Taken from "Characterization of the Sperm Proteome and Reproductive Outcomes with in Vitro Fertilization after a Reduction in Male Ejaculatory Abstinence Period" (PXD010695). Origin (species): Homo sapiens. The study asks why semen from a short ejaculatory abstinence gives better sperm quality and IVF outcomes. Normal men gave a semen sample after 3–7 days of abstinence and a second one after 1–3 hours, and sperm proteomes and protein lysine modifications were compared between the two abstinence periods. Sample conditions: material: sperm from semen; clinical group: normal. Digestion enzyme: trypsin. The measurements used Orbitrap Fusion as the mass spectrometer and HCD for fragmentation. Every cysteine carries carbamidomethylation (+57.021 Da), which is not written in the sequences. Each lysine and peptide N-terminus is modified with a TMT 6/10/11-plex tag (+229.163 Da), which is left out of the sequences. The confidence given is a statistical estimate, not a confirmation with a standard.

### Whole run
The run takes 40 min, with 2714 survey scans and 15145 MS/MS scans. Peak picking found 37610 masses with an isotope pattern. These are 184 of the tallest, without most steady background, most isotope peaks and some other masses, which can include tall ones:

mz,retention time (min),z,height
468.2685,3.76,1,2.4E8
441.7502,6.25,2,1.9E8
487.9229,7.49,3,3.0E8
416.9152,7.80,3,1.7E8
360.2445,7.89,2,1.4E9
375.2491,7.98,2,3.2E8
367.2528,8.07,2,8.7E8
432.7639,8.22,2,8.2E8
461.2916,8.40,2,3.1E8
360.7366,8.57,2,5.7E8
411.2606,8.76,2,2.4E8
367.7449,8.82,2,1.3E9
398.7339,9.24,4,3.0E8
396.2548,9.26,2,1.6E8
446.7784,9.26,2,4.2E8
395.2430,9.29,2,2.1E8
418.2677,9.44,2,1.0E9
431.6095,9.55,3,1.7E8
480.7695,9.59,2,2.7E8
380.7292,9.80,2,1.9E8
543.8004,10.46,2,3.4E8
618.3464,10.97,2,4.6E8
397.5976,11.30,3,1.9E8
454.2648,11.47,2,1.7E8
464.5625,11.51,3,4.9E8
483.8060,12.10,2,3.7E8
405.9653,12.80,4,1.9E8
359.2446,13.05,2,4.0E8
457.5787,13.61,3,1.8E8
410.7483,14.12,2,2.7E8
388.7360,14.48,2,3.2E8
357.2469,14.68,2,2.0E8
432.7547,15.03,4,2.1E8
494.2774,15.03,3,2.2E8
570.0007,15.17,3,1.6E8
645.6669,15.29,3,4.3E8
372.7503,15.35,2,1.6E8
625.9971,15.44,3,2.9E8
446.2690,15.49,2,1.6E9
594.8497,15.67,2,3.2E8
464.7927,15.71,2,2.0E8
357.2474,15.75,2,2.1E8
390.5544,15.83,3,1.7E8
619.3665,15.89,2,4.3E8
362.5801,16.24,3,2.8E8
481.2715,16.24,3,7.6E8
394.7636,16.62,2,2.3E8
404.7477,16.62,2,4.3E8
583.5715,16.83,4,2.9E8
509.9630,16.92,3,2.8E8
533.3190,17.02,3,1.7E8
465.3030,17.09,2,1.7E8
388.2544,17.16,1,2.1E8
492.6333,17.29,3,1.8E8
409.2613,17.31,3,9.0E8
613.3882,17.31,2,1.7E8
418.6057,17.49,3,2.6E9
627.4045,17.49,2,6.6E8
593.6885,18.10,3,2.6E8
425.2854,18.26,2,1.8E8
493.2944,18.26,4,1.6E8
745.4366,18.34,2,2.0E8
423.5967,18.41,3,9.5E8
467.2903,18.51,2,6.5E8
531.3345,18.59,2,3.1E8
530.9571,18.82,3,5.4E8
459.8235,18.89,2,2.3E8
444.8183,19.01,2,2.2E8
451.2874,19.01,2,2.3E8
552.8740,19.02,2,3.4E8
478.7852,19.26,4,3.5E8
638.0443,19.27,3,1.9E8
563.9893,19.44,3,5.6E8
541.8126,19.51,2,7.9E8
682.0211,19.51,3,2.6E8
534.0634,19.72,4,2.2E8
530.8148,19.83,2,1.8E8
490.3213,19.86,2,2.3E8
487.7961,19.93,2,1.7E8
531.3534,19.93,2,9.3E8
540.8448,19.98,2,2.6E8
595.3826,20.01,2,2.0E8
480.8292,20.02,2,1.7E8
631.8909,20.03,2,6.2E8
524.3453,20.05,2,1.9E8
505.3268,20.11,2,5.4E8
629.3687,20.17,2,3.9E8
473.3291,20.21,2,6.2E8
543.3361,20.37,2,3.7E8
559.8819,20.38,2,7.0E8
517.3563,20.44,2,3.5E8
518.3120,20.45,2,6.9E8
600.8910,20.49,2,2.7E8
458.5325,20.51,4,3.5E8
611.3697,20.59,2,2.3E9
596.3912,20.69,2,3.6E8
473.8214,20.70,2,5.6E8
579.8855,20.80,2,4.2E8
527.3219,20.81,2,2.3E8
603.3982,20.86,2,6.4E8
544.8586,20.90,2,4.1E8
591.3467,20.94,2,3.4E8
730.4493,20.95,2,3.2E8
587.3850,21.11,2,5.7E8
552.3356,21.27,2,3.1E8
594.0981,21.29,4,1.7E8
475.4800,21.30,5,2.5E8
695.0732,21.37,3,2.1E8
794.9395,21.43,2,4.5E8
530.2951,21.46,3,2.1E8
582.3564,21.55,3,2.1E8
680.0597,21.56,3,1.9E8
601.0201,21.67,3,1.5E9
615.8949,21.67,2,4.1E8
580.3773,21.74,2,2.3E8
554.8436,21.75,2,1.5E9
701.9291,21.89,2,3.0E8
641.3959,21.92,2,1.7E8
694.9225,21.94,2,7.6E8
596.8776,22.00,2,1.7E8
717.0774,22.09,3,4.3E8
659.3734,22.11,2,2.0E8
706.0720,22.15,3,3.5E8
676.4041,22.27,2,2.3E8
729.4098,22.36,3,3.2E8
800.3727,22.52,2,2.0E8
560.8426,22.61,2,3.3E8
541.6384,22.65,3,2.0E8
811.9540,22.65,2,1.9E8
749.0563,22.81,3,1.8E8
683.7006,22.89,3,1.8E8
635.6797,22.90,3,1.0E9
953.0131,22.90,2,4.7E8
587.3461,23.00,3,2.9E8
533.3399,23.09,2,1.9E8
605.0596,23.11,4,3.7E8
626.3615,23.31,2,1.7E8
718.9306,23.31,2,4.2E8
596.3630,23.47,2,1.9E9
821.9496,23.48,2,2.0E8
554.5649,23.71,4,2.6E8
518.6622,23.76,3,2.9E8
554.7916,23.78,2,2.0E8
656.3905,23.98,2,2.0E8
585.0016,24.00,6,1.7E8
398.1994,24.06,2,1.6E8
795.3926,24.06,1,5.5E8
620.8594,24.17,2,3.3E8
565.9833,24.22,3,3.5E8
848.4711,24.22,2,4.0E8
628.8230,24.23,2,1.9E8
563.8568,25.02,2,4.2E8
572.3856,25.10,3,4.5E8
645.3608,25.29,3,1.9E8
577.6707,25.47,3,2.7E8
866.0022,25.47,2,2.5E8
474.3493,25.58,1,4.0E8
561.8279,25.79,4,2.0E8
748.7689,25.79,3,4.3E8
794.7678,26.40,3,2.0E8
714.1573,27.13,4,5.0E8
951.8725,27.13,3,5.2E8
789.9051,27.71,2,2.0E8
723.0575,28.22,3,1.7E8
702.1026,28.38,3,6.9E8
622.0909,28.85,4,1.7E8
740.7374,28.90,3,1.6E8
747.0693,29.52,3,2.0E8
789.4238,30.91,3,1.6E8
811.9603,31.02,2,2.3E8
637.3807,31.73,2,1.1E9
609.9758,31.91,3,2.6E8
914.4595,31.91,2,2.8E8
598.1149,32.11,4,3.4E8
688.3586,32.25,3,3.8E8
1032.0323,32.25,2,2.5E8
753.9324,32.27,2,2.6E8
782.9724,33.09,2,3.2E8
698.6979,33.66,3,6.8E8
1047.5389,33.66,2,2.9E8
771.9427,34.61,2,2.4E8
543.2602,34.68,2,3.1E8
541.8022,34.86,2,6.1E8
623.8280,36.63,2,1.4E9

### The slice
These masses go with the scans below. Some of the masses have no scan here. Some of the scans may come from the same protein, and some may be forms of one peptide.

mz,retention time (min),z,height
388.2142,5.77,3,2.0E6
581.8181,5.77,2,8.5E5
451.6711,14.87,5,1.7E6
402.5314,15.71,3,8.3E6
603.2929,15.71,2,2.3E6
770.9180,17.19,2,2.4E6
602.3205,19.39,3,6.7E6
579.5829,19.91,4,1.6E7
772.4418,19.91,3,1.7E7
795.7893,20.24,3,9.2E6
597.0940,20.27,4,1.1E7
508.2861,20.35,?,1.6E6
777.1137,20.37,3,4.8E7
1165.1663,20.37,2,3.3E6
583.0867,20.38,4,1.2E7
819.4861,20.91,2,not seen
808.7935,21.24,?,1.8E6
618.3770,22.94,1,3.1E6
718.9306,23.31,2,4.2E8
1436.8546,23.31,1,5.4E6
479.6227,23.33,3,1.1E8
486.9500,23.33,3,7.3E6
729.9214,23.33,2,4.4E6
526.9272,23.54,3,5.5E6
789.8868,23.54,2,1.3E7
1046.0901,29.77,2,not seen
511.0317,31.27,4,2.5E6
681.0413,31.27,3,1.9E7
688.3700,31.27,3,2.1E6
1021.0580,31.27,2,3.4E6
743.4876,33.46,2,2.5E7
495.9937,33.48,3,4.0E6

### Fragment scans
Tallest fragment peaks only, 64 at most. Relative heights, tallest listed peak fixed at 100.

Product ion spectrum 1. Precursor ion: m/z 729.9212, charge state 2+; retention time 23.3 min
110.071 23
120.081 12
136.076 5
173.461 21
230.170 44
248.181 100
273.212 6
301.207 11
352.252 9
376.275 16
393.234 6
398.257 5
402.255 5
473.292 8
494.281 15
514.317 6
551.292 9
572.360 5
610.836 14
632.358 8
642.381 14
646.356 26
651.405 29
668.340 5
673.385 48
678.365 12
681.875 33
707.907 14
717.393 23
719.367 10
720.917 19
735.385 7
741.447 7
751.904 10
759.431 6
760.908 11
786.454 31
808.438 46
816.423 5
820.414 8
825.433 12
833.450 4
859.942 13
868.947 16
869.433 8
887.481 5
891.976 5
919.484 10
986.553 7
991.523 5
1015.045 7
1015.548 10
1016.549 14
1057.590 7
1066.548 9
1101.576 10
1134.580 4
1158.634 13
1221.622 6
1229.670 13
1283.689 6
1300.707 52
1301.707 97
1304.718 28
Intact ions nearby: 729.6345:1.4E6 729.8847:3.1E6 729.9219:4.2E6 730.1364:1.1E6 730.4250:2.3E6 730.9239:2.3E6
Assignment: ATAVVDGAFK + a sodium ion in place of a proton (+21.982 Da) (site open)
Estimated confidence: 0.90
Alternatives: none close
Peaks accounted for: 376.28 is y1 +K, 651.41 is y4 +GAF, 887.48 is y6 +VD[Cation:Na], 986.55 is y7 +V, 1057.59 is y8 +A, 1158.63 is y9 +T, 301.21 is b1 +A, 402.26 is b2 +T, 473.29 is b3 +A, 572.36 is b4 +V, 808.44 is b6 +VD[Cation:Na], 273.21 is a1, 720.92 is parent-18^2, 120.08 is immonium F, 230.17 is whole tag

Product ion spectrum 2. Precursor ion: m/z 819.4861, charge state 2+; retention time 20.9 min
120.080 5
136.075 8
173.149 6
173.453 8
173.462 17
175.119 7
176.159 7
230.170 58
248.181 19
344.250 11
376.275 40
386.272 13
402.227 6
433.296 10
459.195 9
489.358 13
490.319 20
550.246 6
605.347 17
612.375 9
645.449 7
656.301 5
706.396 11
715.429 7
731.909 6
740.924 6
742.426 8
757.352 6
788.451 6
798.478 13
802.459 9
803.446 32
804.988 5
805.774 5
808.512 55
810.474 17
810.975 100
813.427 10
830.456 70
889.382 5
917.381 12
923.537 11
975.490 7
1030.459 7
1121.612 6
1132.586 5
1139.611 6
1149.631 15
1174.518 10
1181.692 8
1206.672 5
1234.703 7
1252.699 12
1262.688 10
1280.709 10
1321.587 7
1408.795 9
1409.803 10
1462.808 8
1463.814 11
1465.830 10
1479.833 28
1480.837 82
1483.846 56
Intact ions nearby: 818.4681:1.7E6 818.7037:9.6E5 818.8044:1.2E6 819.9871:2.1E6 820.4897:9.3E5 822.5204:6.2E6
Assignment: RLSEDYGVLK
Estimated confidence: 0.99
Alternatives: none close
Peaks accounted for: 376.28 is y1 +K, 489.36 is y2 +L, 645.45 is y4 +GV, 808.51 is y5 +Y, 923.54 is y6 +D, 1139.61 is y8 +SE, 1252.70 is y9 +L, 386.27 is b1 +R, 715.43 is b4 +LSE, 830.46 is b5 +D, 1262.69 is b9, 1121.61 is y8-18, 813.43 is b5-17, 1132.59 is b8-17, 802.46 is a5, 1234.70 is a9, 810.47 is parent-18^2, 810.98 is parent-17^2, 136.08 is immonium Y, 230.17 is whole tag

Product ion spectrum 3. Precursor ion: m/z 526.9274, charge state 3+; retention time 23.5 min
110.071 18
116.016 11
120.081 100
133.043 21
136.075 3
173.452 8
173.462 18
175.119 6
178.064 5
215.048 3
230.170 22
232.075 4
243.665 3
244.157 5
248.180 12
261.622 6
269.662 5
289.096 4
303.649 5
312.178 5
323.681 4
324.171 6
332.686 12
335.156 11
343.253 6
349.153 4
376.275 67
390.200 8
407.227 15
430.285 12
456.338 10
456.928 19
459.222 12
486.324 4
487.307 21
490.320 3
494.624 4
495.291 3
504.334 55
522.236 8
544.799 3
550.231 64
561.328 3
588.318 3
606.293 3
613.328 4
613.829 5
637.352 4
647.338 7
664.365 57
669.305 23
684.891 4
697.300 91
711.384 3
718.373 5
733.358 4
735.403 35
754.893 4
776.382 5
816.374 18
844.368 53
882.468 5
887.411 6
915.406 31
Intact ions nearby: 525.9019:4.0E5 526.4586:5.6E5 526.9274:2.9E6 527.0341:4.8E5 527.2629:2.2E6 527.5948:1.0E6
Assignment: CCFFACQK
Estimated confidence: 0.99
Alternatives: none close
Peaks accounted for: 376.28 is y1 +K, 504.33 is y2 +Q, 664.37 is y3 +C, 332.69 is y3^2, 735.40 is y4 +A, 882.47 is y5 +F, 390.20 is b1 +C, 550.23 is b2 +C, 697.30 is b3 +F, 844.37 is b4 +F, 915.41 is b5 +A, 486.32 is y2-18, 487.31 is y2-17, 244.16 is y2-17^2, 647.34 is y3-17, 324.17 is y3-17^2, 718.37 is y4-17, 522.24 is a2, 669.31 is a3, 816.37 is a4, 887.41 is a5, 232.08 is internal-AC, 289.10 is internal-CQ, 120.08 is immonium F, 133.04 is immonium C(cam), 230.17 is whole tag

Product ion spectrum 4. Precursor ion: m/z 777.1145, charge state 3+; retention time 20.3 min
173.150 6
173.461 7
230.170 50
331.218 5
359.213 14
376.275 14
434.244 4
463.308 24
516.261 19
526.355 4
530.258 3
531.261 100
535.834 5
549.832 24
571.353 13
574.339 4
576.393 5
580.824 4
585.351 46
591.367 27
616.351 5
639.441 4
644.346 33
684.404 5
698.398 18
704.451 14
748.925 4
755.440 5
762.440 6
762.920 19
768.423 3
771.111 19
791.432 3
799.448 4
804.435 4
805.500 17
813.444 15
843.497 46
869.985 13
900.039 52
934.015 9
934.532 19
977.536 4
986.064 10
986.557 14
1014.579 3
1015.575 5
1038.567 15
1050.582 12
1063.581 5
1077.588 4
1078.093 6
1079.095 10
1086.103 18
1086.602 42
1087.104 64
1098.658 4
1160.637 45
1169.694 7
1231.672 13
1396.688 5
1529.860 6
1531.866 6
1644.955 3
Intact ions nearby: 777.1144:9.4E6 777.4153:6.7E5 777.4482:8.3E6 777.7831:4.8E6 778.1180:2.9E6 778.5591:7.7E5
Assignment: EGDIPKAPEETIQSK
Estimated confidence: 0.99
Alternatives: none close
Peaks accounted for: 376.28 is y1 +K, 463.31 is y2 +S, 591.37 is y3 +Q, 704.45 is y4 +I, 805.50 is y5 +T, 1063.58 is y7 +EE, 1160.64 is y8 +P, 580.82 is y8^2, 1231.67 is y9 +A, 843.50 is y11^2 +PK, 900.04 is y12^2 +I, 986.06 is y14^2 +GD, 359.21 is b1 +E, 531.26 is b3 +GD, 644.35 is b4 +I, 1098.66 is b6 +PK, 549.83 is b6^2, 1169.69 is b7 +A, 585.35 is b7^2, 698.40 is b9^2 +PE, 762.92 is b10^2 +E, 813.44 is b11^2 +T, 869.99 is b12^2 +I, 934.02 is b13^2 +Q, 977.54 is b14^2 +S, 574.34 is y3-17, 804.44 is b11-18^2, 331.22 is a1, 616.35 is a4, 771.11 is parent-18^3, 526.36 is internal-PKA, 639.44 is internal-IPKA, 230.17 is whole tag, 986.56 is y14^2 13C

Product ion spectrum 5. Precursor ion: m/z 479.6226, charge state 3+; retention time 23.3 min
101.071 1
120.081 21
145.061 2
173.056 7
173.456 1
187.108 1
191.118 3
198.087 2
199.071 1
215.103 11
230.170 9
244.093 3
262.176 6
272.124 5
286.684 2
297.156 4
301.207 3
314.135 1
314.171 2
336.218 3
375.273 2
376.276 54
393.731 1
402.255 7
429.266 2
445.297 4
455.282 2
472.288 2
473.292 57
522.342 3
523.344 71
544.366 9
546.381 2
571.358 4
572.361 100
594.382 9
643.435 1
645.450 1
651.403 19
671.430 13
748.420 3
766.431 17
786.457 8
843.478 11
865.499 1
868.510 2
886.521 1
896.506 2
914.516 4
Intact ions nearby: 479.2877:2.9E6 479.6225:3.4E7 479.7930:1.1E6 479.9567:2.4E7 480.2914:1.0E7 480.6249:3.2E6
Against scan 1, this peptide measures about 21.98 Da lighter. Recurring here: scan 1's b1, b2, b3, b4, y1 and y4. Shifted by that mass: scan 1's b6 to 786.46, y6 to 865.50.
Assignment: ATAVVDGAFK
Estimated confidence: 0.99
Alternatives: none close
Peaks accounted for: 376.28 is y1 +K, 523.34 is y2 +F, 262.18 is y2^2, 594.38 is y3 +A, 651.40 is y4 +G, 766.43 is y5 +D, 865.50 is y6 +V, 301.21 is b1 +A, 402.26 is b2 +T, 473.29 is b3 +A, 572.36 is b4 +V, 671.43 is b5 +V, 786.46 is b6 +D, 843.48 is b7 +G, 914.52 is b8 +A, 748.42 is y5-18, 455.28 is b3-18, 896.51 is b8-18, 445.30 is a3, 544.37 is a4, 643.44 is a5, 886.52 is a8, 145.06 is internal-DG-28, 173.06 is internal-DG, 187.11 is internal-VD-28, 215.10 is internal-VD, 244.09 is internal-DGA, 272.12 is internal-VDG, 314.17 is internal-VVD, 120.08 is immonium F, 230.17 is whole tag

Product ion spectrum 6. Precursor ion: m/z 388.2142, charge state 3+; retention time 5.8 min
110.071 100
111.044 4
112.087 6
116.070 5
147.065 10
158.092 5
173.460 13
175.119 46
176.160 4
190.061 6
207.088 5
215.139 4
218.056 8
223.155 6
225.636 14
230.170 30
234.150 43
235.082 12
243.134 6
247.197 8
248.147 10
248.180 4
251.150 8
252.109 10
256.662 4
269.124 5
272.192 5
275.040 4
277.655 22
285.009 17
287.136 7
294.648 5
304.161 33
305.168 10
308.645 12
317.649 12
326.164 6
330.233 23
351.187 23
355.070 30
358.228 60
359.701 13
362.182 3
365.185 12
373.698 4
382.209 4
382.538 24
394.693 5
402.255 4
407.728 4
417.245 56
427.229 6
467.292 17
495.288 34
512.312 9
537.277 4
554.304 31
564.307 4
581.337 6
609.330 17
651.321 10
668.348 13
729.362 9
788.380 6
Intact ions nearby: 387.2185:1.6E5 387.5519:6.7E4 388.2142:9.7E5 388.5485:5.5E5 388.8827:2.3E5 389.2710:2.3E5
Assignment: QHNHLER
Estimated confidence: 0.99
Alternatives: none close
Peaks accounted for: 175.12 is y1 +R, 304.16 is y2 +E, 417.25 is y3 +L, 554.30 is y4 +H, 277.66 is y4^2, 668.35 is y5 +N, 358.23 is b1 +Q, 495.29 is b2 +H, 248.15 is b2^2, 609.33 is b3 +N, 305.17 is b3^2, 373.70 is b4^2 +H, 158.09 is y1-17, 287.14 is y2-17, 537.28 is y4-17, 651.32 is y5-17, 326.16 is y5-17^2, 788.38 is y6-17, 394.69 is y6-17^2, 729.36 is b4-17, 365.19 is b4-17^2, 330.23 is a1, 467.29 is a2, 581.34 is a3, 382.21 is parent-18^3, 382.54 is parent-17^3, 215.14 is internal-LE-28, 223.16 is internal-HL-28, 243.13 is internal-LE, 251.15 is internal-HL, 252.11 is internal-HN, 110.07 is immonium H, 112.09 is immonium R-17, 230.17 is whole tag

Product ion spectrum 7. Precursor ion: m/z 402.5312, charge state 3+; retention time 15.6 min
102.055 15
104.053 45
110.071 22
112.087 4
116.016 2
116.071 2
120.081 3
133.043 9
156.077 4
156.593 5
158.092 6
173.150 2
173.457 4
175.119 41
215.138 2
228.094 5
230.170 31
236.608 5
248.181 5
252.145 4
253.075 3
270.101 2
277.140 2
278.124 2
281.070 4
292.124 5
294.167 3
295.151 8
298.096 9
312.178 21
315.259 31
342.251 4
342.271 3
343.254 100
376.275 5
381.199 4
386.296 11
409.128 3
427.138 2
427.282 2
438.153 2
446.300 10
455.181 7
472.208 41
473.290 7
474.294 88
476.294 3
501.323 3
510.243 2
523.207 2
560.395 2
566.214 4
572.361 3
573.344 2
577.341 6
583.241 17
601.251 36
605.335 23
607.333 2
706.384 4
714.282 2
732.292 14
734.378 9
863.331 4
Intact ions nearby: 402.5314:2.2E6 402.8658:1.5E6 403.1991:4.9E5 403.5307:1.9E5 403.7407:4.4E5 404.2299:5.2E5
Assignment: IMMECHR
Estimated confidence: 0.99
Alternatives: none close
Peaks accounted for: 175.12 is y1 +R, 312.18 is y2 +H, 156.59 is y2^2, 472.21 is y3 +C, 236.61 is y3^2, 601.25 is y4 +E, 732.29 is y5 +M, 863.33 is y6 +M, 343.25 is b1 +I, 474.29 is b2 +M, 605.34 is b3 +M, 734.38 is b4 +E, 158.09 is y1-17, 294.17 is y2-18, 295.15 is y2-17, 455.18 is y3-17, 228.09 is y3-17^2, 583.24 is y4-18, 292.12 is y4-18^2, 714.28 is y5-18, 315.26 is a1, 446.30 is a2, 577.34 is a3, 706.38 is a4, 270.10 is internal-CH-28, 298.10 is internal-CH, 409.13 is internal-ECH-18, 427.14 is internal-ECH, 102.06 is immonium E, 104.05 is immonium M, 110.07 is immonium H, 112.09 is immonium R-17, 133.04 is immonium C(cam), 230.17 is whole tag

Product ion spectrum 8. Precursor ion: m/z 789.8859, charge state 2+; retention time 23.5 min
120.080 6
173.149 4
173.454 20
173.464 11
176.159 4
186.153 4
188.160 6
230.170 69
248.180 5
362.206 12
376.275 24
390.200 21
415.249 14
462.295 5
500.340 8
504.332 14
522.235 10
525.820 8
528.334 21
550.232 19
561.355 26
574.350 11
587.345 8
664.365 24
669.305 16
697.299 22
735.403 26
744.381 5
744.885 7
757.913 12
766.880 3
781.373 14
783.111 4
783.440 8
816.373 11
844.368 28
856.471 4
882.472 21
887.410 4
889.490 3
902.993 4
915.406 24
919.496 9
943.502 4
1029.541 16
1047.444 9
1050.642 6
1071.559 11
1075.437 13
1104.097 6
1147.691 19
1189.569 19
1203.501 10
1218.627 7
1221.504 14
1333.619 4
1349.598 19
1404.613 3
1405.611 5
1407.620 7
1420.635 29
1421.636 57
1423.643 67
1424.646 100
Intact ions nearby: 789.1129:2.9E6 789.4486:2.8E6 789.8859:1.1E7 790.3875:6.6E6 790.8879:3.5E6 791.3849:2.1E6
The same neutral mass as scan 3, in a different charge state and at about the same time. Recurring here: scan 3's b3, b4, b5, y1, y2, y3, y4 and y5.
Assignment: CCFFACQK
Estimated confidence: 0.99
Alternatives: none close
Peaks accounted for: 376.28 is y1 +K, 504.33 is y2 +Q, 664.37 is y3 +C, 735.40 is y4 +A, 882.47 is y5 +F, 1029.54 is y6 +F, 1189.57 is y7 +C, 390.20 is b1 +C, 550.23 is b2 +C, 697.30 is b3 +F, 844.37 is b4 +F, 915.41 is b5 +A, 1075.44 is b6 +C, 1203.50 is b7 +Q, 362.21 is a1, 522.24 is a2, 669.31 is a3, 816.37 is a4, 887.41 is a5, 1047.44 is a6, 781.37 is parent-17^2, 120.08 is immonium F, 230.17 is whole tag

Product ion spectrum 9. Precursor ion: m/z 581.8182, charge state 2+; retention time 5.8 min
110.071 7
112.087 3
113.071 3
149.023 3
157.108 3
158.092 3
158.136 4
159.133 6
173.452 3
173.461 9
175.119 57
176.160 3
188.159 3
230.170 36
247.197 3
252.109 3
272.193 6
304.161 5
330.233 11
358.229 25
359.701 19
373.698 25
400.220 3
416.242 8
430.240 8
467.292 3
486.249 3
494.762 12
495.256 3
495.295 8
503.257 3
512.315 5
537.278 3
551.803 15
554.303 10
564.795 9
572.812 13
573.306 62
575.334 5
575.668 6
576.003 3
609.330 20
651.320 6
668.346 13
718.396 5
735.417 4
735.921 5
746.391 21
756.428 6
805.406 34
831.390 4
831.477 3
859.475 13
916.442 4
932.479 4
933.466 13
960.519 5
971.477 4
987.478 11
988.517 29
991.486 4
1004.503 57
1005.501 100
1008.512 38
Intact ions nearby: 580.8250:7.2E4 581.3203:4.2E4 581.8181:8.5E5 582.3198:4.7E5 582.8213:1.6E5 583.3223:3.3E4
Same neutral mass as scan 6, at another charge and at about the same time. The peaks in common include scan 6's b1, b3, b4^2, y1, y2, y4 and y5.
Assignment: QHNHLER
Estimated confidence: 0.99
Alternatives: none close
Peaks accounted for: 175.12 is y1 +R, 304.16 is y2 +E, 554.30 is y4 +HL, 668.35 is y5 +N, 805.41 is y6 +H, 358.23 is b1 +Q, 609.33 is b3 +HN, 746.39 is b4 +H, 373.70 is b4^2, 859.48 is b5 +L, 430.24 is b5^2, 988.52 is b6 +E, 494.76 is b6^2, 157.11 is y1-18, 158.09 is y1-17, 400.22 is y3-17, 537.28 is y4-17, 651.32 is y5-17, 486.25 is b6-17^2, 330.23 is a1, 467.29 is a2, 718.40 is a4, 831.48 is a5, 960.52 is a6, 572.81 is parent-18^2, 573.31 is parent-17^2, 252.11 is internal-HN, 110.07 is immonium H, 112.09 is immonium R-17, 230.17 is whole tag

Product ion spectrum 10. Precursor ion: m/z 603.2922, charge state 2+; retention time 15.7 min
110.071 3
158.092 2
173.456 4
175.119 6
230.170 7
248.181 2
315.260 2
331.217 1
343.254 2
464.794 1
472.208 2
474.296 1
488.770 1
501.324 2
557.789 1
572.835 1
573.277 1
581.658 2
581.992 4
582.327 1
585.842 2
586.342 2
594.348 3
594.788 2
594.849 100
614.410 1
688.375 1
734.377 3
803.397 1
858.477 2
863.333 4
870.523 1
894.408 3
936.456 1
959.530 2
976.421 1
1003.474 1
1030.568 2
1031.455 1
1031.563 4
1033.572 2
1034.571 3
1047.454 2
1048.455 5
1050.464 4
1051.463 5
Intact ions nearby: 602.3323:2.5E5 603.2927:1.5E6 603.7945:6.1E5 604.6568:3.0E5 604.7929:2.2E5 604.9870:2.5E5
Same neutral mass as scan 7, in a different charge state and at about the same time. The peaks in common include scan 7's b1, b2, b4, y1, y3 and y6.
Assignment: IMMECHR
Estimated confidence: 0.99
Alternatives: none close
Peaks accounted for: 175.12 is y1 +R, 472.21 is y3 +CH, 863.33 is y6 +MME, 343.25 is b1 +I, 474.30 is b2 +M, 734.38 is b4 +ME, 894.41 is b5 +C, 158.09 is y1-17, 315.26 is a1, 110.07 is immonium H, 230.17 is whole tag

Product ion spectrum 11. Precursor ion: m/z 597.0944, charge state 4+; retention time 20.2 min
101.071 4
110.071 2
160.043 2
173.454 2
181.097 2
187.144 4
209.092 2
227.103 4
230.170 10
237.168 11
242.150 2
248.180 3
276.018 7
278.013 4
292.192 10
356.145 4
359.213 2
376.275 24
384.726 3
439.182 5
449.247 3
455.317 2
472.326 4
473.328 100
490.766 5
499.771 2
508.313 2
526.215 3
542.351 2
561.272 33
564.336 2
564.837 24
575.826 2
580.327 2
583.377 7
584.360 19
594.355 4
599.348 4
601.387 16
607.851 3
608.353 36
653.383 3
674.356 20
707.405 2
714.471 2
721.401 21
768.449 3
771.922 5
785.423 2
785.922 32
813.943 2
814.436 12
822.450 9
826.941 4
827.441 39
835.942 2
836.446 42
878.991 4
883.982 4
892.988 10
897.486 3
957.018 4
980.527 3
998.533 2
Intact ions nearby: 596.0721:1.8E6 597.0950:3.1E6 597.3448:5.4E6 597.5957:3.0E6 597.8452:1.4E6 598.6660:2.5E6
Assignment: ESDIPKSPEETIQPK
Estimated confidence: 0.99
Alternatives: none close
Peaks accounted for: 376.28 is y1 +K, 473.33 is y2 +P, 237.17 is y2^2, 601.39 is y3 +Q, 714.47 is y4 +I, 359.21 is b1 +E, 561.27 is b3 +SD, 674.36 is b4 +I, 564.84 is b6^2 +PK, 608.35 is b7^2 +S, 721.40 is b9^2 +PE, 785.92 is b10^2 +E, 836.45 is b11^2 +T, 892.99 is b12^2 +I, 957.02 is b13^2 +Q, 455.32 is y2-18, 583.38 is y3-18, 584.36 is y3-17, 599.35 is b7-18^2, 827.44 is b11-18^2, 883.98 is b12-18^2, 209.09 is internal-PE-18, 227.10 is internal-PE, 242.15 is internal-IQ, 356.15 is internal-PEE, 542.35 is internal-PKS, 768.45 is internal-PKSPE, 897.49 is internal-PKSPEE, 101.07 is immonium Q, 230.17 is whole tag

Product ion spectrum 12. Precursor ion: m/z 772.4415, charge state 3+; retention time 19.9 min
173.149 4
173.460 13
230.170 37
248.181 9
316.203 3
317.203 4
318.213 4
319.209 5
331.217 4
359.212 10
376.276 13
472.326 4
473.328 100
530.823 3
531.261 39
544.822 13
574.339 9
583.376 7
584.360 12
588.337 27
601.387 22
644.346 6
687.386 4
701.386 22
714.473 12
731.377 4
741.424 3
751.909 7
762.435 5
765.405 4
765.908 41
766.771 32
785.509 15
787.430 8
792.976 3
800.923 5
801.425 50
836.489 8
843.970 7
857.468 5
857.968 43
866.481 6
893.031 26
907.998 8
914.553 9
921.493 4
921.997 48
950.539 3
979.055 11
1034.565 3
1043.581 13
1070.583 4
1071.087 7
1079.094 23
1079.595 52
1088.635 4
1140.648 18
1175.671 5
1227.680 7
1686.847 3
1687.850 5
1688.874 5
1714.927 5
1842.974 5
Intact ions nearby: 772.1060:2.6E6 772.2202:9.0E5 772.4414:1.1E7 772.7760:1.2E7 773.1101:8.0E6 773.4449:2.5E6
Assignment: EGDISKSPEEAIQPK
Estimated confidence: 0.99
Alternatives: none close
Peaks accounted for: 376.28 is y1 +K, 473.33 is y2 +P, 601.39 is y3 +Q, 714.47 is y4 +I, 785.51 is y5 +A, 914.55 is y6 +E, 1140.65 is y8 +PE, 1227.68 is y9 +S, 792.98 is y10^2 +K, 836.49 is y11^2 +S, 893.03 is y12^2 +I, 950.54 is y13^2 +D, 979.06 is y14^2 +G, 359.21 is b1 +E, 531.26 is b3 +GD, 644.35 is b4 +I, 731.38 is b5 +S, 1088.64 is b6 +K, 544.82 is b6^2, 1175.67 is b7 +S, 588.34 is b7^2, 701.39 is b9^2 +PE, 765.91 is b10^2 +E, 801.43 is b11^2 +A, 1714.93 is b12 +I, 857.97 is b12^2, 1842.97 is b13 +Q, 922.00 is b13^2, 583.38 is y3-18, 584.36 is y3-17, 331.22 is a1, 766.77 is parent-17^3, 230.17 is whole tag

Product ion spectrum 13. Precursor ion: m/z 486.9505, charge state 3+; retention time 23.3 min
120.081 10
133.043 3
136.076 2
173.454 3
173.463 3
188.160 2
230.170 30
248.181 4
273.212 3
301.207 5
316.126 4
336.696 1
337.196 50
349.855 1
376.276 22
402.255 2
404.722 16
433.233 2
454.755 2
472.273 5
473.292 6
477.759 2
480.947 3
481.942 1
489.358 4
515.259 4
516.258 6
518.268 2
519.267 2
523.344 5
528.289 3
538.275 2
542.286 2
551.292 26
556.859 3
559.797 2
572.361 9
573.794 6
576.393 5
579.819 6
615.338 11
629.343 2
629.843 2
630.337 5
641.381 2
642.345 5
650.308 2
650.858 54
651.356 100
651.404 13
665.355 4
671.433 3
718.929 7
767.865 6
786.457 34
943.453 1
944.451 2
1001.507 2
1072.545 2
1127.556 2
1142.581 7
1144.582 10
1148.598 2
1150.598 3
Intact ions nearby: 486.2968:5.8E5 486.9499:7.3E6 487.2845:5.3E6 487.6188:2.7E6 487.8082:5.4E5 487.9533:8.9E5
Same neutral mass as scan 1, at another charge and at about the same time. Shared peaks include that scan's b1, b2, b3, b4, y1 and y4.
Assignment: ATAVVDGAFK plus a sodium ion in place of a proton (+21.982 Da), site not determined
Estimated confidence: 0.90
Alternatives: none close
Peaks accounted for: 376.28 is y1 +K, 523.34 is y2 +F, 651.40 is y4 +GA, 579.82 is y9^2, 301.21 is b1 +A, 402.26 is b2 +T, 473.29 is b3 +A, 572.36 is b4 +V, 671.43 is b5 +V, 273.21 is a1, 480.95 is parent-18^3, 120.08 is immonium F, 230.17 is whole tag

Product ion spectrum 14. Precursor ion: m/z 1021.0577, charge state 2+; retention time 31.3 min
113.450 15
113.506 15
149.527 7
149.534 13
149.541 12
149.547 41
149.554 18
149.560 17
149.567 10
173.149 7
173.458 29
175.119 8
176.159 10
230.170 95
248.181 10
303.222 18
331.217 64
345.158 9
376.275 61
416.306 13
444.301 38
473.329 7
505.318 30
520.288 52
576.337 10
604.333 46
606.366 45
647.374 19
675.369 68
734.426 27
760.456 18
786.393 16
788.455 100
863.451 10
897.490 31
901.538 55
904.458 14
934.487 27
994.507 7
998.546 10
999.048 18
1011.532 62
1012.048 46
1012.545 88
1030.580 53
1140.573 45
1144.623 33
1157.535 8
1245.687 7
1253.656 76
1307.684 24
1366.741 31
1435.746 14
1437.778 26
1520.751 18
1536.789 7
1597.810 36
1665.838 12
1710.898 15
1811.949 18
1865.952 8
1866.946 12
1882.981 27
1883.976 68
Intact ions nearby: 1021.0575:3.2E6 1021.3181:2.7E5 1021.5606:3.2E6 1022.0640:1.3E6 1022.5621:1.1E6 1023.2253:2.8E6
Assignment: TICAILENYQTEK
Estimated confidence: 0.99
Alternatives: none close
Peaks accounted for: 376.28 is y1 +K, 505.32 is y2 +E, 606.37 is y3 +T, 734.43 is y4 +Q, 897.49 is y5 +Y, 1011.53 is y6 +N, 1140.57 is y7 +E, 1253.66 is y8 +L, 1366.74 is y9 +I, 1437.78 is y10 +A, 1597.81 is y11 +C, 1710.90 is y12 +I, 331.22 is b1 +T, 444.30 is b2 +I, 604.33 is b3 +C, 675.37 is b4 +A, 788.46 is b5 +I, 901.54 is b6 +L, 1030.58 is b7 +E, 1144.62 is b8 +N, 1307.68 is b9 +Y, 1435.75 is b10 +Q, 1536.79 is b11 +T, 1665.84 is b12 +E, 994.51 is y6-17, 303.22 is a1, 416.31 is a2, 576.34 is a3, 647.37 is a4, 760.46 is a5, 1012.05 is parent-18^2, 1012.55 is parent-17^2, 345.16 is internal-ICA, 230.17 is whole tag

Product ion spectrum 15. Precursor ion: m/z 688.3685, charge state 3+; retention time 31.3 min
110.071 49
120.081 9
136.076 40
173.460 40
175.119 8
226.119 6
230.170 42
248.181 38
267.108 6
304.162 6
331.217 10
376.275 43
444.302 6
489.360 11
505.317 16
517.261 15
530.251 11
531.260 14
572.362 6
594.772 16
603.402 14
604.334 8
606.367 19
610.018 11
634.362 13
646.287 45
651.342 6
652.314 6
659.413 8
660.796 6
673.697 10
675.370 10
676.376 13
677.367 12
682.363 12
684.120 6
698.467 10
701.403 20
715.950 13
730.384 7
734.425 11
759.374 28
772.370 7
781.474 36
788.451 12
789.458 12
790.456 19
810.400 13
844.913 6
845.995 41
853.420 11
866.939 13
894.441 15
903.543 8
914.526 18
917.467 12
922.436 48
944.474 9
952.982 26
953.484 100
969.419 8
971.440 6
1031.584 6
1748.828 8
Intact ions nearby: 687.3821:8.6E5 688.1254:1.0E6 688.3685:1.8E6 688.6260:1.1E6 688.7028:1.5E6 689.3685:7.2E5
Against scan 14, this peptide measures about 21.98 Da heavier. Shared peaks include scan 14's b2, b3, b4, b5, y1, y2, y3 and y4.
Assignment: TICAILENYQTEK with a sodium ion in place of a proton (+21.982 Da); the site is not settled
Estimated confidence: 0.90
Alternatives: none close
Peaks accounted for: 376.28 is y1 +K, 505.32 is y2 +E, 606.37 is y3 +T, 734.43 is y4 +Q, 730.38 is y10^2, 810.40 is y11^2 +C, 866.94 is y12^2 +I, 331.22 is b1 +T, 444.30 is b2 +I, 604.33 is b3 +C, 675.37 is b4 +A, 788.45 is b5 +I, 682.36 is parent-18^3, 136.08 is immonium Y, 230.17 is whole tag

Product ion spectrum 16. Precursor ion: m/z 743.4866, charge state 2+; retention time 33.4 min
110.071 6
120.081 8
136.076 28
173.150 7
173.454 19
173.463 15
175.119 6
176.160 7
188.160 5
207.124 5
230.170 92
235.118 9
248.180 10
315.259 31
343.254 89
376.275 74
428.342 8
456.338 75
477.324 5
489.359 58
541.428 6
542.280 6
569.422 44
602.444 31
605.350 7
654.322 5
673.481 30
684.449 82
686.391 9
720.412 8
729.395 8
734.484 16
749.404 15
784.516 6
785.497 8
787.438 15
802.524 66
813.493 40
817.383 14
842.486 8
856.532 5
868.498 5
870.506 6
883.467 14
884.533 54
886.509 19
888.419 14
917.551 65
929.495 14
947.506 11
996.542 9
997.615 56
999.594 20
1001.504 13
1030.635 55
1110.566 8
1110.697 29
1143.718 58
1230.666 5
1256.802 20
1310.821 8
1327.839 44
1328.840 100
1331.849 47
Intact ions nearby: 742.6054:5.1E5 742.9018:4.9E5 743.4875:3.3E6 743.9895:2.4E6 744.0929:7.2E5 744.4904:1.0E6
Assignment: LLIDEAILK
Estimated confidence: 0.99
Alternatives: none close
Peaks accounted for: 376.28 is y1 +K, 489.36 is y2 +L, 602.44 is y3 +I, 673.48 is y4 +A, 802.52 is y5 +E, 917.55 is y6 +D, 1030.64 is y7 +I, 1143.72 is y8 +L, 343.25 is b1 +L, 456.34 is b2 +L, 569.42 is b3 +I, 684.45 is b4 +D, 813.49 is b5 +E, 884.53 is b6 +A, 997.62 is b7 +I, 1110.70 is b8 +L, 784.52 is y5-18, 785.50 is y5-17, 315.26 is a1, 428.34 is a2, 541.43 is a3, 856.53 is a6, 734.48 is parent-18^2, 230.17 is whole tag
Looks chimeric with: DLLDTVLPHLYNETK, 3+, precursor 743.76. Ions: 477.32 is y2, 686.39 is b4, 720.41 is y4, 787.44 is b5, 883.47 is y5, 886.51 is b6, 999.59 is b7, 1230.67 is y8

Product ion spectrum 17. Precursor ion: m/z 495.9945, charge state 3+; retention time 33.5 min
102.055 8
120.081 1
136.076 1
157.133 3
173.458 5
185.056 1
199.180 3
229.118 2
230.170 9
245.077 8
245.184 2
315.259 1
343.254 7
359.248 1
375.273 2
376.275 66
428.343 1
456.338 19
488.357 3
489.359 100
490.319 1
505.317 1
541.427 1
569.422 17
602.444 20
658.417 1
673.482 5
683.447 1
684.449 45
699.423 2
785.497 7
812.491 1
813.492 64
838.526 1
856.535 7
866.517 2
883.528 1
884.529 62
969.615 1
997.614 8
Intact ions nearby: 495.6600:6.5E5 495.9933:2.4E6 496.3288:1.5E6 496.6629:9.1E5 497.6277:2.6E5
Same neutral mass as scan 16, at another charge and at about the same time. Shared peaks include scan 16's b4, b5, b6, b7, y1, y2, y3 and y4.
Assignment: LLIDEAILK
Estimated confidence: 0.99
Alternatives: none close
Peaks accounted for: 376.28 is y1 +K, 489.36 is y2 +L, 245.18 is y2^2, 602.44 is y3 +I, 673.48 is y4 +A, 343.25 is b1 +L, 456.34 is b2 +L, 569.42 is b3 +I, 684.45 is b4 +D, 813.49 is b5 +E, 884.53 is b6 +A, 997.61 is b7 +I, 359.25 is y1-17, 785.50 is y5-17, 866.52 is b6-18, 315.26 is a1, 428.34 is a2, 541.43 is a3, 856.54 is a6, 969.62 is a7, 490.32 is parent-17^3, 229.12 is internal-ID, 245.08 is internal-DE, 102.06 is immonium E, 230.17 is whole tag

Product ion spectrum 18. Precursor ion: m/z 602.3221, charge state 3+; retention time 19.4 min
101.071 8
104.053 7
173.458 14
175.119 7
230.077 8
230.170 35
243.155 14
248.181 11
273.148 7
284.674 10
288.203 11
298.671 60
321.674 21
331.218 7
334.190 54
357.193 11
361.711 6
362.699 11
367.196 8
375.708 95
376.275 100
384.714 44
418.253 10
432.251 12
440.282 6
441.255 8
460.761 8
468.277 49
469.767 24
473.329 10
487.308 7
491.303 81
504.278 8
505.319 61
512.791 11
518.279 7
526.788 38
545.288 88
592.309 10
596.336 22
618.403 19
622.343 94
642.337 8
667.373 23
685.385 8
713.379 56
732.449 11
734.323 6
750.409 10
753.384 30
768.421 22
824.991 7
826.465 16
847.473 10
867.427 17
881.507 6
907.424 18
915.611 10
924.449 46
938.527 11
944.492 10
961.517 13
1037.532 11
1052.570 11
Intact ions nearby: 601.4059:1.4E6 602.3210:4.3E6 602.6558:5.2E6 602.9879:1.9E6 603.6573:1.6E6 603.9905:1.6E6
Assignment: THQATLGNMMDK
Estimated confidence: 0.99
Alternatives: none close
Peaks accounted for: 376.28 is y1 +K, 491.30 is y2 +D, 622.34 is y3 +M, 753.38 is y4 +M, 867.43 is y5 +N, 924.45 is y6 +G, 1037.53 is y7 +L, 331.22 is b1 +T, 468.28 is b2 +H, 596.34 is b3 +Q, 298.67 is b3^2, 667.37 is b4 +A, 334.19 is b4^2, 768.42 is b5 +T, 384.71 is b5^2, 881.51 is b6 +L, 441.26 is b6^2, 938.53 is b7 +G, 469.77 is b7^2, 1052.57 is b8 +N, 526.79 is b8^2, 592.31 is b9^2 +M, 907.42 is y6-17, 750.41 is b5-18, 375.71 is b5-18^2, 432.25 is b6-18^2, 460.76 is b7-18^2, 518.28 is b8-17^2, 440.28 is a2, 101.07 is immonium Q, 104.05 is immonium M, 230.17 is whole tag

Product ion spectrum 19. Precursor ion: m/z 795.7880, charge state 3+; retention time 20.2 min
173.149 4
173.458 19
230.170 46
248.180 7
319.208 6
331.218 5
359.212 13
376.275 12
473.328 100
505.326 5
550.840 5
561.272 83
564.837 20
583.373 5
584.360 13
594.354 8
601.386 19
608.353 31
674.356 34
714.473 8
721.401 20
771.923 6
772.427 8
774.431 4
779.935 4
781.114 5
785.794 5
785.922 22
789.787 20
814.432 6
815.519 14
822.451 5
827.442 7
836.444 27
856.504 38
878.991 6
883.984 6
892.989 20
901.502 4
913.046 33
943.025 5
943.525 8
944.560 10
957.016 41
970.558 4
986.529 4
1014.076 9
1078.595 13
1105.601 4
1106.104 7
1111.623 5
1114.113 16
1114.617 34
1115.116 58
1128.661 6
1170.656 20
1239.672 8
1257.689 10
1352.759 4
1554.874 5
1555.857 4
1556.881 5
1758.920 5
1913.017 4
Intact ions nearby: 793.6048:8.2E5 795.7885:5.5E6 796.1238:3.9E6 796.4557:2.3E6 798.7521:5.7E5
Same neutral mass as scan 11, at another charge and at about the same time. The peaks in common include scan 11's b10^2, b11^2, b12^2, b13^2, y1, y2, y3 and y4.
Assignment: ESDIPKSPEETIQPK
Estimated confidence: 0.99
Alternatives: none close
Peaks accounted for: 376.28 is y1 +K, 473.33 is y2 +P, 601.39 is y3 +Q, 714.47 is y4 +I, 815.52 is y5 +T, 944.56 is y6 +E, 1170.66 is y8 +PE, 1257.69 is y9 +S, 856.50 is y11^2 +PK, 913.05 is y12^2 +I, 970.56 is y13^2 +D, 1014.08 is y14^2 +S, 359.21 is b1 +E, 561.27 is b3 +SD, 674.36 is b4 +I, 1128.66 is b6 +PK, 564.84 is b6^2, 608.35 is b7^2 +S, 721.40 is b9^2 +PE, 785.92 is b10^2 +E, 836.44 is b11^2 +T, 892.99 is b12^2 +I, 1913.02 is b13 +Q, 957.02 is b13^2, 583.37 is y3-18, 584.36 is y3-17, 1239.67 is y9-18, 827.44 is b11-18^2, 883.98 is b12-18^2, 331.22 is a1, 789.79 is parent-18^3, 230.17 is whole tag

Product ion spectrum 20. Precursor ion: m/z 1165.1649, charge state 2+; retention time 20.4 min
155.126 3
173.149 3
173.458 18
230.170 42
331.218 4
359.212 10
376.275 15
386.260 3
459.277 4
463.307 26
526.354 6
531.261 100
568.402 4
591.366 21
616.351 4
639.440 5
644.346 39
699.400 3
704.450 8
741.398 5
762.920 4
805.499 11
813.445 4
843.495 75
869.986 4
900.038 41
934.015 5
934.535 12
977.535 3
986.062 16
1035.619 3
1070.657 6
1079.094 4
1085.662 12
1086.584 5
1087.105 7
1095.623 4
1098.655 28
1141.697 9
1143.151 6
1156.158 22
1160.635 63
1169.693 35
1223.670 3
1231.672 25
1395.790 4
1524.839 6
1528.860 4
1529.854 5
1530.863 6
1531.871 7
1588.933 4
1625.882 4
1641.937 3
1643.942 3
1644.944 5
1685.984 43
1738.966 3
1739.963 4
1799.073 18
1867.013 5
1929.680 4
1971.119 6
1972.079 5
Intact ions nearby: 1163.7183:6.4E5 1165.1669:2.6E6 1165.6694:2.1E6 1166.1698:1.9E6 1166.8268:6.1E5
Same neutral mass as scan 4, at another charge and at about the same time. Shared peaks include that scan's y3, y4, y5, y8, y9, y11^2, y12^2 and y14^2.
Assignment: EGDIPKAPEETIQSK
Estimated confidence: 0.99
Alternatives: none close
Peaks accounted for: 376.28 is y1 +K, 463.31 is y2 +S, 591.37 is y3 +Q, 704.45 is y4 +I, 805.50 is y5 +T, 934.54 is y6 +E, 1160.64 is y8 +PE, 1231.67 is y9 +A, 1588.93 is y10 +K, 1685.98 is y11 +P, 843.50 is y11^2, 1799.07 is y12 +I, 900.04 is y12^2, 1971.12 is y14 +GD, 986.06 is y14^2, 359.21 is b1 +E, 531.26 is b3 +GD, 644.35 is b4 +I, 741.40 is b5 +P, 1098.66 is b6 +K, 1169.69 is b7 +A, 1395.79 is b9 +PE, 1524.84 is b10 +E, 762.92 is b10^2, 1625.88 is b11 +T, 813.45 is b11^2, 1738.97 is b12 +I, 869.99 is b12^2, 1867.01 is b13 +Q, 934.02 is b13^2, 977.54 is b14^2 +S, 331.22 is a1, 616.35 is a4, 1070.66 is a6, 1141.70 is a7, 1156.16 is parent-18^2, 526.35 is internal-PKA, 568.40 is internal-IPK, 639.44 is internal-IPKA, 230.17 is whole tag, 1739.96 is b12 13C

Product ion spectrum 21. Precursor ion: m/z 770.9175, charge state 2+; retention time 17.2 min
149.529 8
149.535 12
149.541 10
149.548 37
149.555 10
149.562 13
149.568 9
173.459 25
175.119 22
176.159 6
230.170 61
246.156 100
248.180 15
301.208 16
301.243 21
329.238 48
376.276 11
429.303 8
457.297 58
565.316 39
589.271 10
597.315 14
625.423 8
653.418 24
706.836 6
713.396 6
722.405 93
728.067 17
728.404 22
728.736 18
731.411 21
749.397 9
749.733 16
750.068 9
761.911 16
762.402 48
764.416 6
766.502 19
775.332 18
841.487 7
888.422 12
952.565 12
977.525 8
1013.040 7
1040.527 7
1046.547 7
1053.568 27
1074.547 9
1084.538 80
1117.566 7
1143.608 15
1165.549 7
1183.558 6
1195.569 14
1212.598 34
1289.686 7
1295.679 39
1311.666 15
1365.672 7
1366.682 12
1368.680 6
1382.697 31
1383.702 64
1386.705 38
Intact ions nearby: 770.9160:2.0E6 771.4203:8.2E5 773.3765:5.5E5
Assignment: VQPVIGENGGDAR
Estimated confidence: 0.99
Alternatives: none close
Peaks accounted for: 175.12 is y1 +R, 246.16 is y2 +A, 589.27 is y6, 775.33 is y8 +GE, 888.42 is y9 +I, 1084.54 is y11 +PV, 1212.60 is y12 +Q, 329.24 is b1 +V, 457.30 is b2 +Q, 653.42 is b4 +PV, 766.50 is b5 +I, 952.57 is b7 +GE, 1295.68 is b11, 1195.57 is y12-17, 301.24 is a1, 429.30 is a2, 625.42 is a4, 761.91 is parent-18^2, 762.40 is parent-17^2, 230.17 is whole tag

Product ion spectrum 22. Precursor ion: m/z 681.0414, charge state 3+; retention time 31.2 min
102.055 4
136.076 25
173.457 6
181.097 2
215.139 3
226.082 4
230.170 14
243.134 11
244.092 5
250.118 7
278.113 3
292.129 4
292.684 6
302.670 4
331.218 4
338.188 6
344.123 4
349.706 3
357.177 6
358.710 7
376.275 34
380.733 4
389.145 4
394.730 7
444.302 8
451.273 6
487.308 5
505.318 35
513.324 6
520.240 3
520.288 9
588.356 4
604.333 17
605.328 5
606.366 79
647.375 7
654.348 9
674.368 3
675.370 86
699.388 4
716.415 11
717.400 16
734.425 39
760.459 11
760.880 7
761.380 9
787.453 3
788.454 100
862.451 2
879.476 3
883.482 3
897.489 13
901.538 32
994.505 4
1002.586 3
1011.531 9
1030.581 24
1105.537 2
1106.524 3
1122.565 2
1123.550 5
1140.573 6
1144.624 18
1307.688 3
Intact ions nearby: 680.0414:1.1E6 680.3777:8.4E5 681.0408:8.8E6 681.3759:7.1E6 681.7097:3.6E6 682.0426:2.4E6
Same neutral mass as scan 14, at another charge and at about the same time. Recurring here: that scan's b9, y1, y2, y3, y4, y5, y6 and y7.
Assignment: TICAILENYQTEK
Estimated confidence: 0.99
Alternatives: none close
Peaks accounted for: 376.28 is y1 +K, 505.32 is y2 +E, 606.37 is y3 +T, 734.43 is y4 +Q, 897.49 is y5 +Y, 1011.53 is y6 +N, 1140.57 is y7 +E, 331.22 is b1 +T, 444.30 is b2 +I, 604.33 is b3 +C, 675.37 is b4 +A, 788.45 is b5 +I, 901.54 is b6 +L, 1030.58 is b7 +E, 1144.62 is b8 +N, 1307.69 is b9 +Y, 487.31 is y2-18, 588.36 is y3-18, 716.42 is y4-18, 717.40 is y4-17, 358.71 is y4-18^2, 879.48 is y5-18, 994.51 is y6-17, 1122.57 is y7-18, 1123.55 is y7-17, 647.38 is a4, 760.46 is a5, 1002.59 is a7, 215.14 is internal-LE-28, 226.08 is internal-EN-18, 243.13 is internal-LE, 244.09 is internal-EN, 250.12 is internal-NY-28, 278.11 is internal-NY, 292.13 is internal-YQ, 357.18 is internal-LEN, 520.24 is internal-LENY, 102.06 is immonium E, 136.08 is immonium Y, 230.17 is whole tag

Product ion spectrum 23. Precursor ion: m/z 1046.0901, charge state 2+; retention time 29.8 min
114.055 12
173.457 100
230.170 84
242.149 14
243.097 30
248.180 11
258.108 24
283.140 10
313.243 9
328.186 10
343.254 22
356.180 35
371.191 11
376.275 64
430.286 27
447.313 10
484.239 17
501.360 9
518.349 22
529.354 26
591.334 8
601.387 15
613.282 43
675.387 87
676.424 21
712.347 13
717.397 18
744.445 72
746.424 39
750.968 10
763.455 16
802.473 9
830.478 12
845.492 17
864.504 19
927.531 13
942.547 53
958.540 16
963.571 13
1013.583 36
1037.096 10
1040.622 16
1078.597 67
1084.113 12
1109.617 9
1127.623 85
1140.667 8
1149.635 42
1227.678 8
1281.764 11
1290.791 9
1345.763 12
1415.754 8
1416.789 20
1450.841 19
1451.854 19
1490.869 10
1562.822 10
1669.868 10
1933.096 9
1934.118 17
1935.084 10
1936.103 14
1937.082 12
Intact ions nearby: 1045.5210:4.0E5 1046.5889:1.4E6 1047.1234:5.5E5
Assignment: LSVFSTVDAPVAPSDK
Estimated confidence: 0.99
Alternatives: none close
Peaks accounted for: 376.28 is y1 +K, 675.39 is y4 +PSD, 746.42 is y5 +A, 845.49 is y6 +V, 942.55 is y7 +P, 1013.58 is y8 +A, 1227.68 is y10 +VD, 1415.75 is y12 +ST, 1562.82 is y13 +F, 343.25 is b1 +L, 430.29 is b2 +S, 529.35 is b3 +V, 676.42 is b4 +F, 763.46 is b5 +S, 864.50 is b6 +T, 963.57 is b7 +V, 1078.60 is b8 +D, 1149.64 is b9 +A, 1345.76 is b11 +PV, 1416.79 is b12 +A, 501.36 is a3, 230.17 is whole tag

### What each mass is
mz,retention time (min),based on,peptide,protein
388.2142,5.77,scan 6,QHNHLER,OSBP
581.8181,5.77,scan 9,QHNHLER,OSBP
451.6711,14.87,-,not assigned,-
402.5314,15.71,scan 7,IMMECHR,C6orf163
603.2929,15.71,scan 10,IMMECHR,C6orf163
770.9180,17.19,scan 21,VQPVIGENGGDAR,OSBP
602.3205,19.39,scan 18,THQATLGNMMDK,C6orf163
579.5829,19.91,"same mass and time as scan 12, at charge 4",EGDISKSPEEAIQPK,TXNDC2
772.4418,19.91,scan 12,EGDISKSPEEAIQPK,TXNDC2
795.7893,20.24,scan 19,ESDIPKSPEETIQPK,TXNDC2
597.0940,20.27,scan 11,ESDIPKSPEETIQPK,TXNDC2
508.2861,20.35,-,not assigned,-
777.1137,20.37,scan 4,EGDIPKAPEETIQSK,TXNDC2
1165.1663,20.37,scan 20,EGDIPKAPEETIQSK,TXNDC2
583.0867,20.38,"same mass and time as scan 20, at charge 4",EGDIPKAPEETIQSK,TXNDC2
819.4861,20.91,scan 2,RLSEDYGVLK,PRDX2
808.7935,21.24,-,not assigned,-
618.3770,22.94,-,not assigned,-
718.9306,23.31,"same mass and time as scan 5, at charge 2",ATAVVDGAFK,PRDX2
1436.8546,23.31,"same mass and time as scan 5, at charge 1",ATAVVDGAFK,PRDX2
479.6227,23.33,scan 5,ATAVVDGAFK,PRDX2
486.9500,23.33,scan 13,ATAVVDGAFK with a sodium ion in place of a proton (+21.982 Da); the site is not settled,PRDX2
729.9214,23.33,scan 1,ATAVVDGAFK with a sodium ion in place of a proton (+21.982 Da); the site is not settled,PRDX2
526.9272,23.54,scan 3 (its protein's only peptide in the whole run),CCFFACQK,WFDC8 (rests on one peptide)
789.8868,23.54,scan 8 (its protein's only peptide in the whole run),CCFFACQK,WFDC8 (rests on one peptide)
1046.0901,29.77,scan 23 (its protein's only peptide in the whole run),LSVFSTVDAPVAPSDK,PITRM1 (rests on one peptide)
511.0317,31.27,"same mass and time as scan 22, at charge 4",TICAILENYQTEK,SARS1
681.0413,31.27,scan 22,TICAILENYQTEK,SARS1
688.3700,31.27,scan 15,TICAILENYQTEK with a sodium ion in place of a proton (+21.982 Da) (unlocalised),SARS1
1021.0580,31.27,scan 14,TICAILENYQTEK,SARS1
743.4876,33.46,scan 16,LLIDEAILK,SARS1
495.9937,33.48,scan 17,LLIDEAILK,SARS1

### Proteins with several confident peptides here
- Scans 1, 2, 5 and 13: 2 peptides of Peroxiredoxin-2 (PRDX2, P32119). These scans cover residues 17-26 and 110-119 of its 198 residues.
- Scans 4, 11, 12, 19 and 20: 3 peptides of Thioredoxin domain-containing protein 2 (TXNDC2, Q86VQ3). These scans cover residues 116-130, 236-250 and 281-295 of its 553 residues.
- Scans 6, 9 and 21: 2 peptides of Oxysterol-binding protein 1 (OSBP, P22059). These scans cover residues 314-320 and 655-667 of its 807 residues.
- Scans 7, 10 and 18: 2 peptides of Uncharacterized protein C6orf163 (C6orf163, Q5TEZ5). These scans cover residues 153-159 and 242-253 of its 329 residues.
- Scans 14, 15, 16, 17 and 22: 2 peptides of Serine--tRNA ligase, cytoplasmic (SARS1, P49591). These scans cover residues 108-116 and 436-448 of its 514 residues.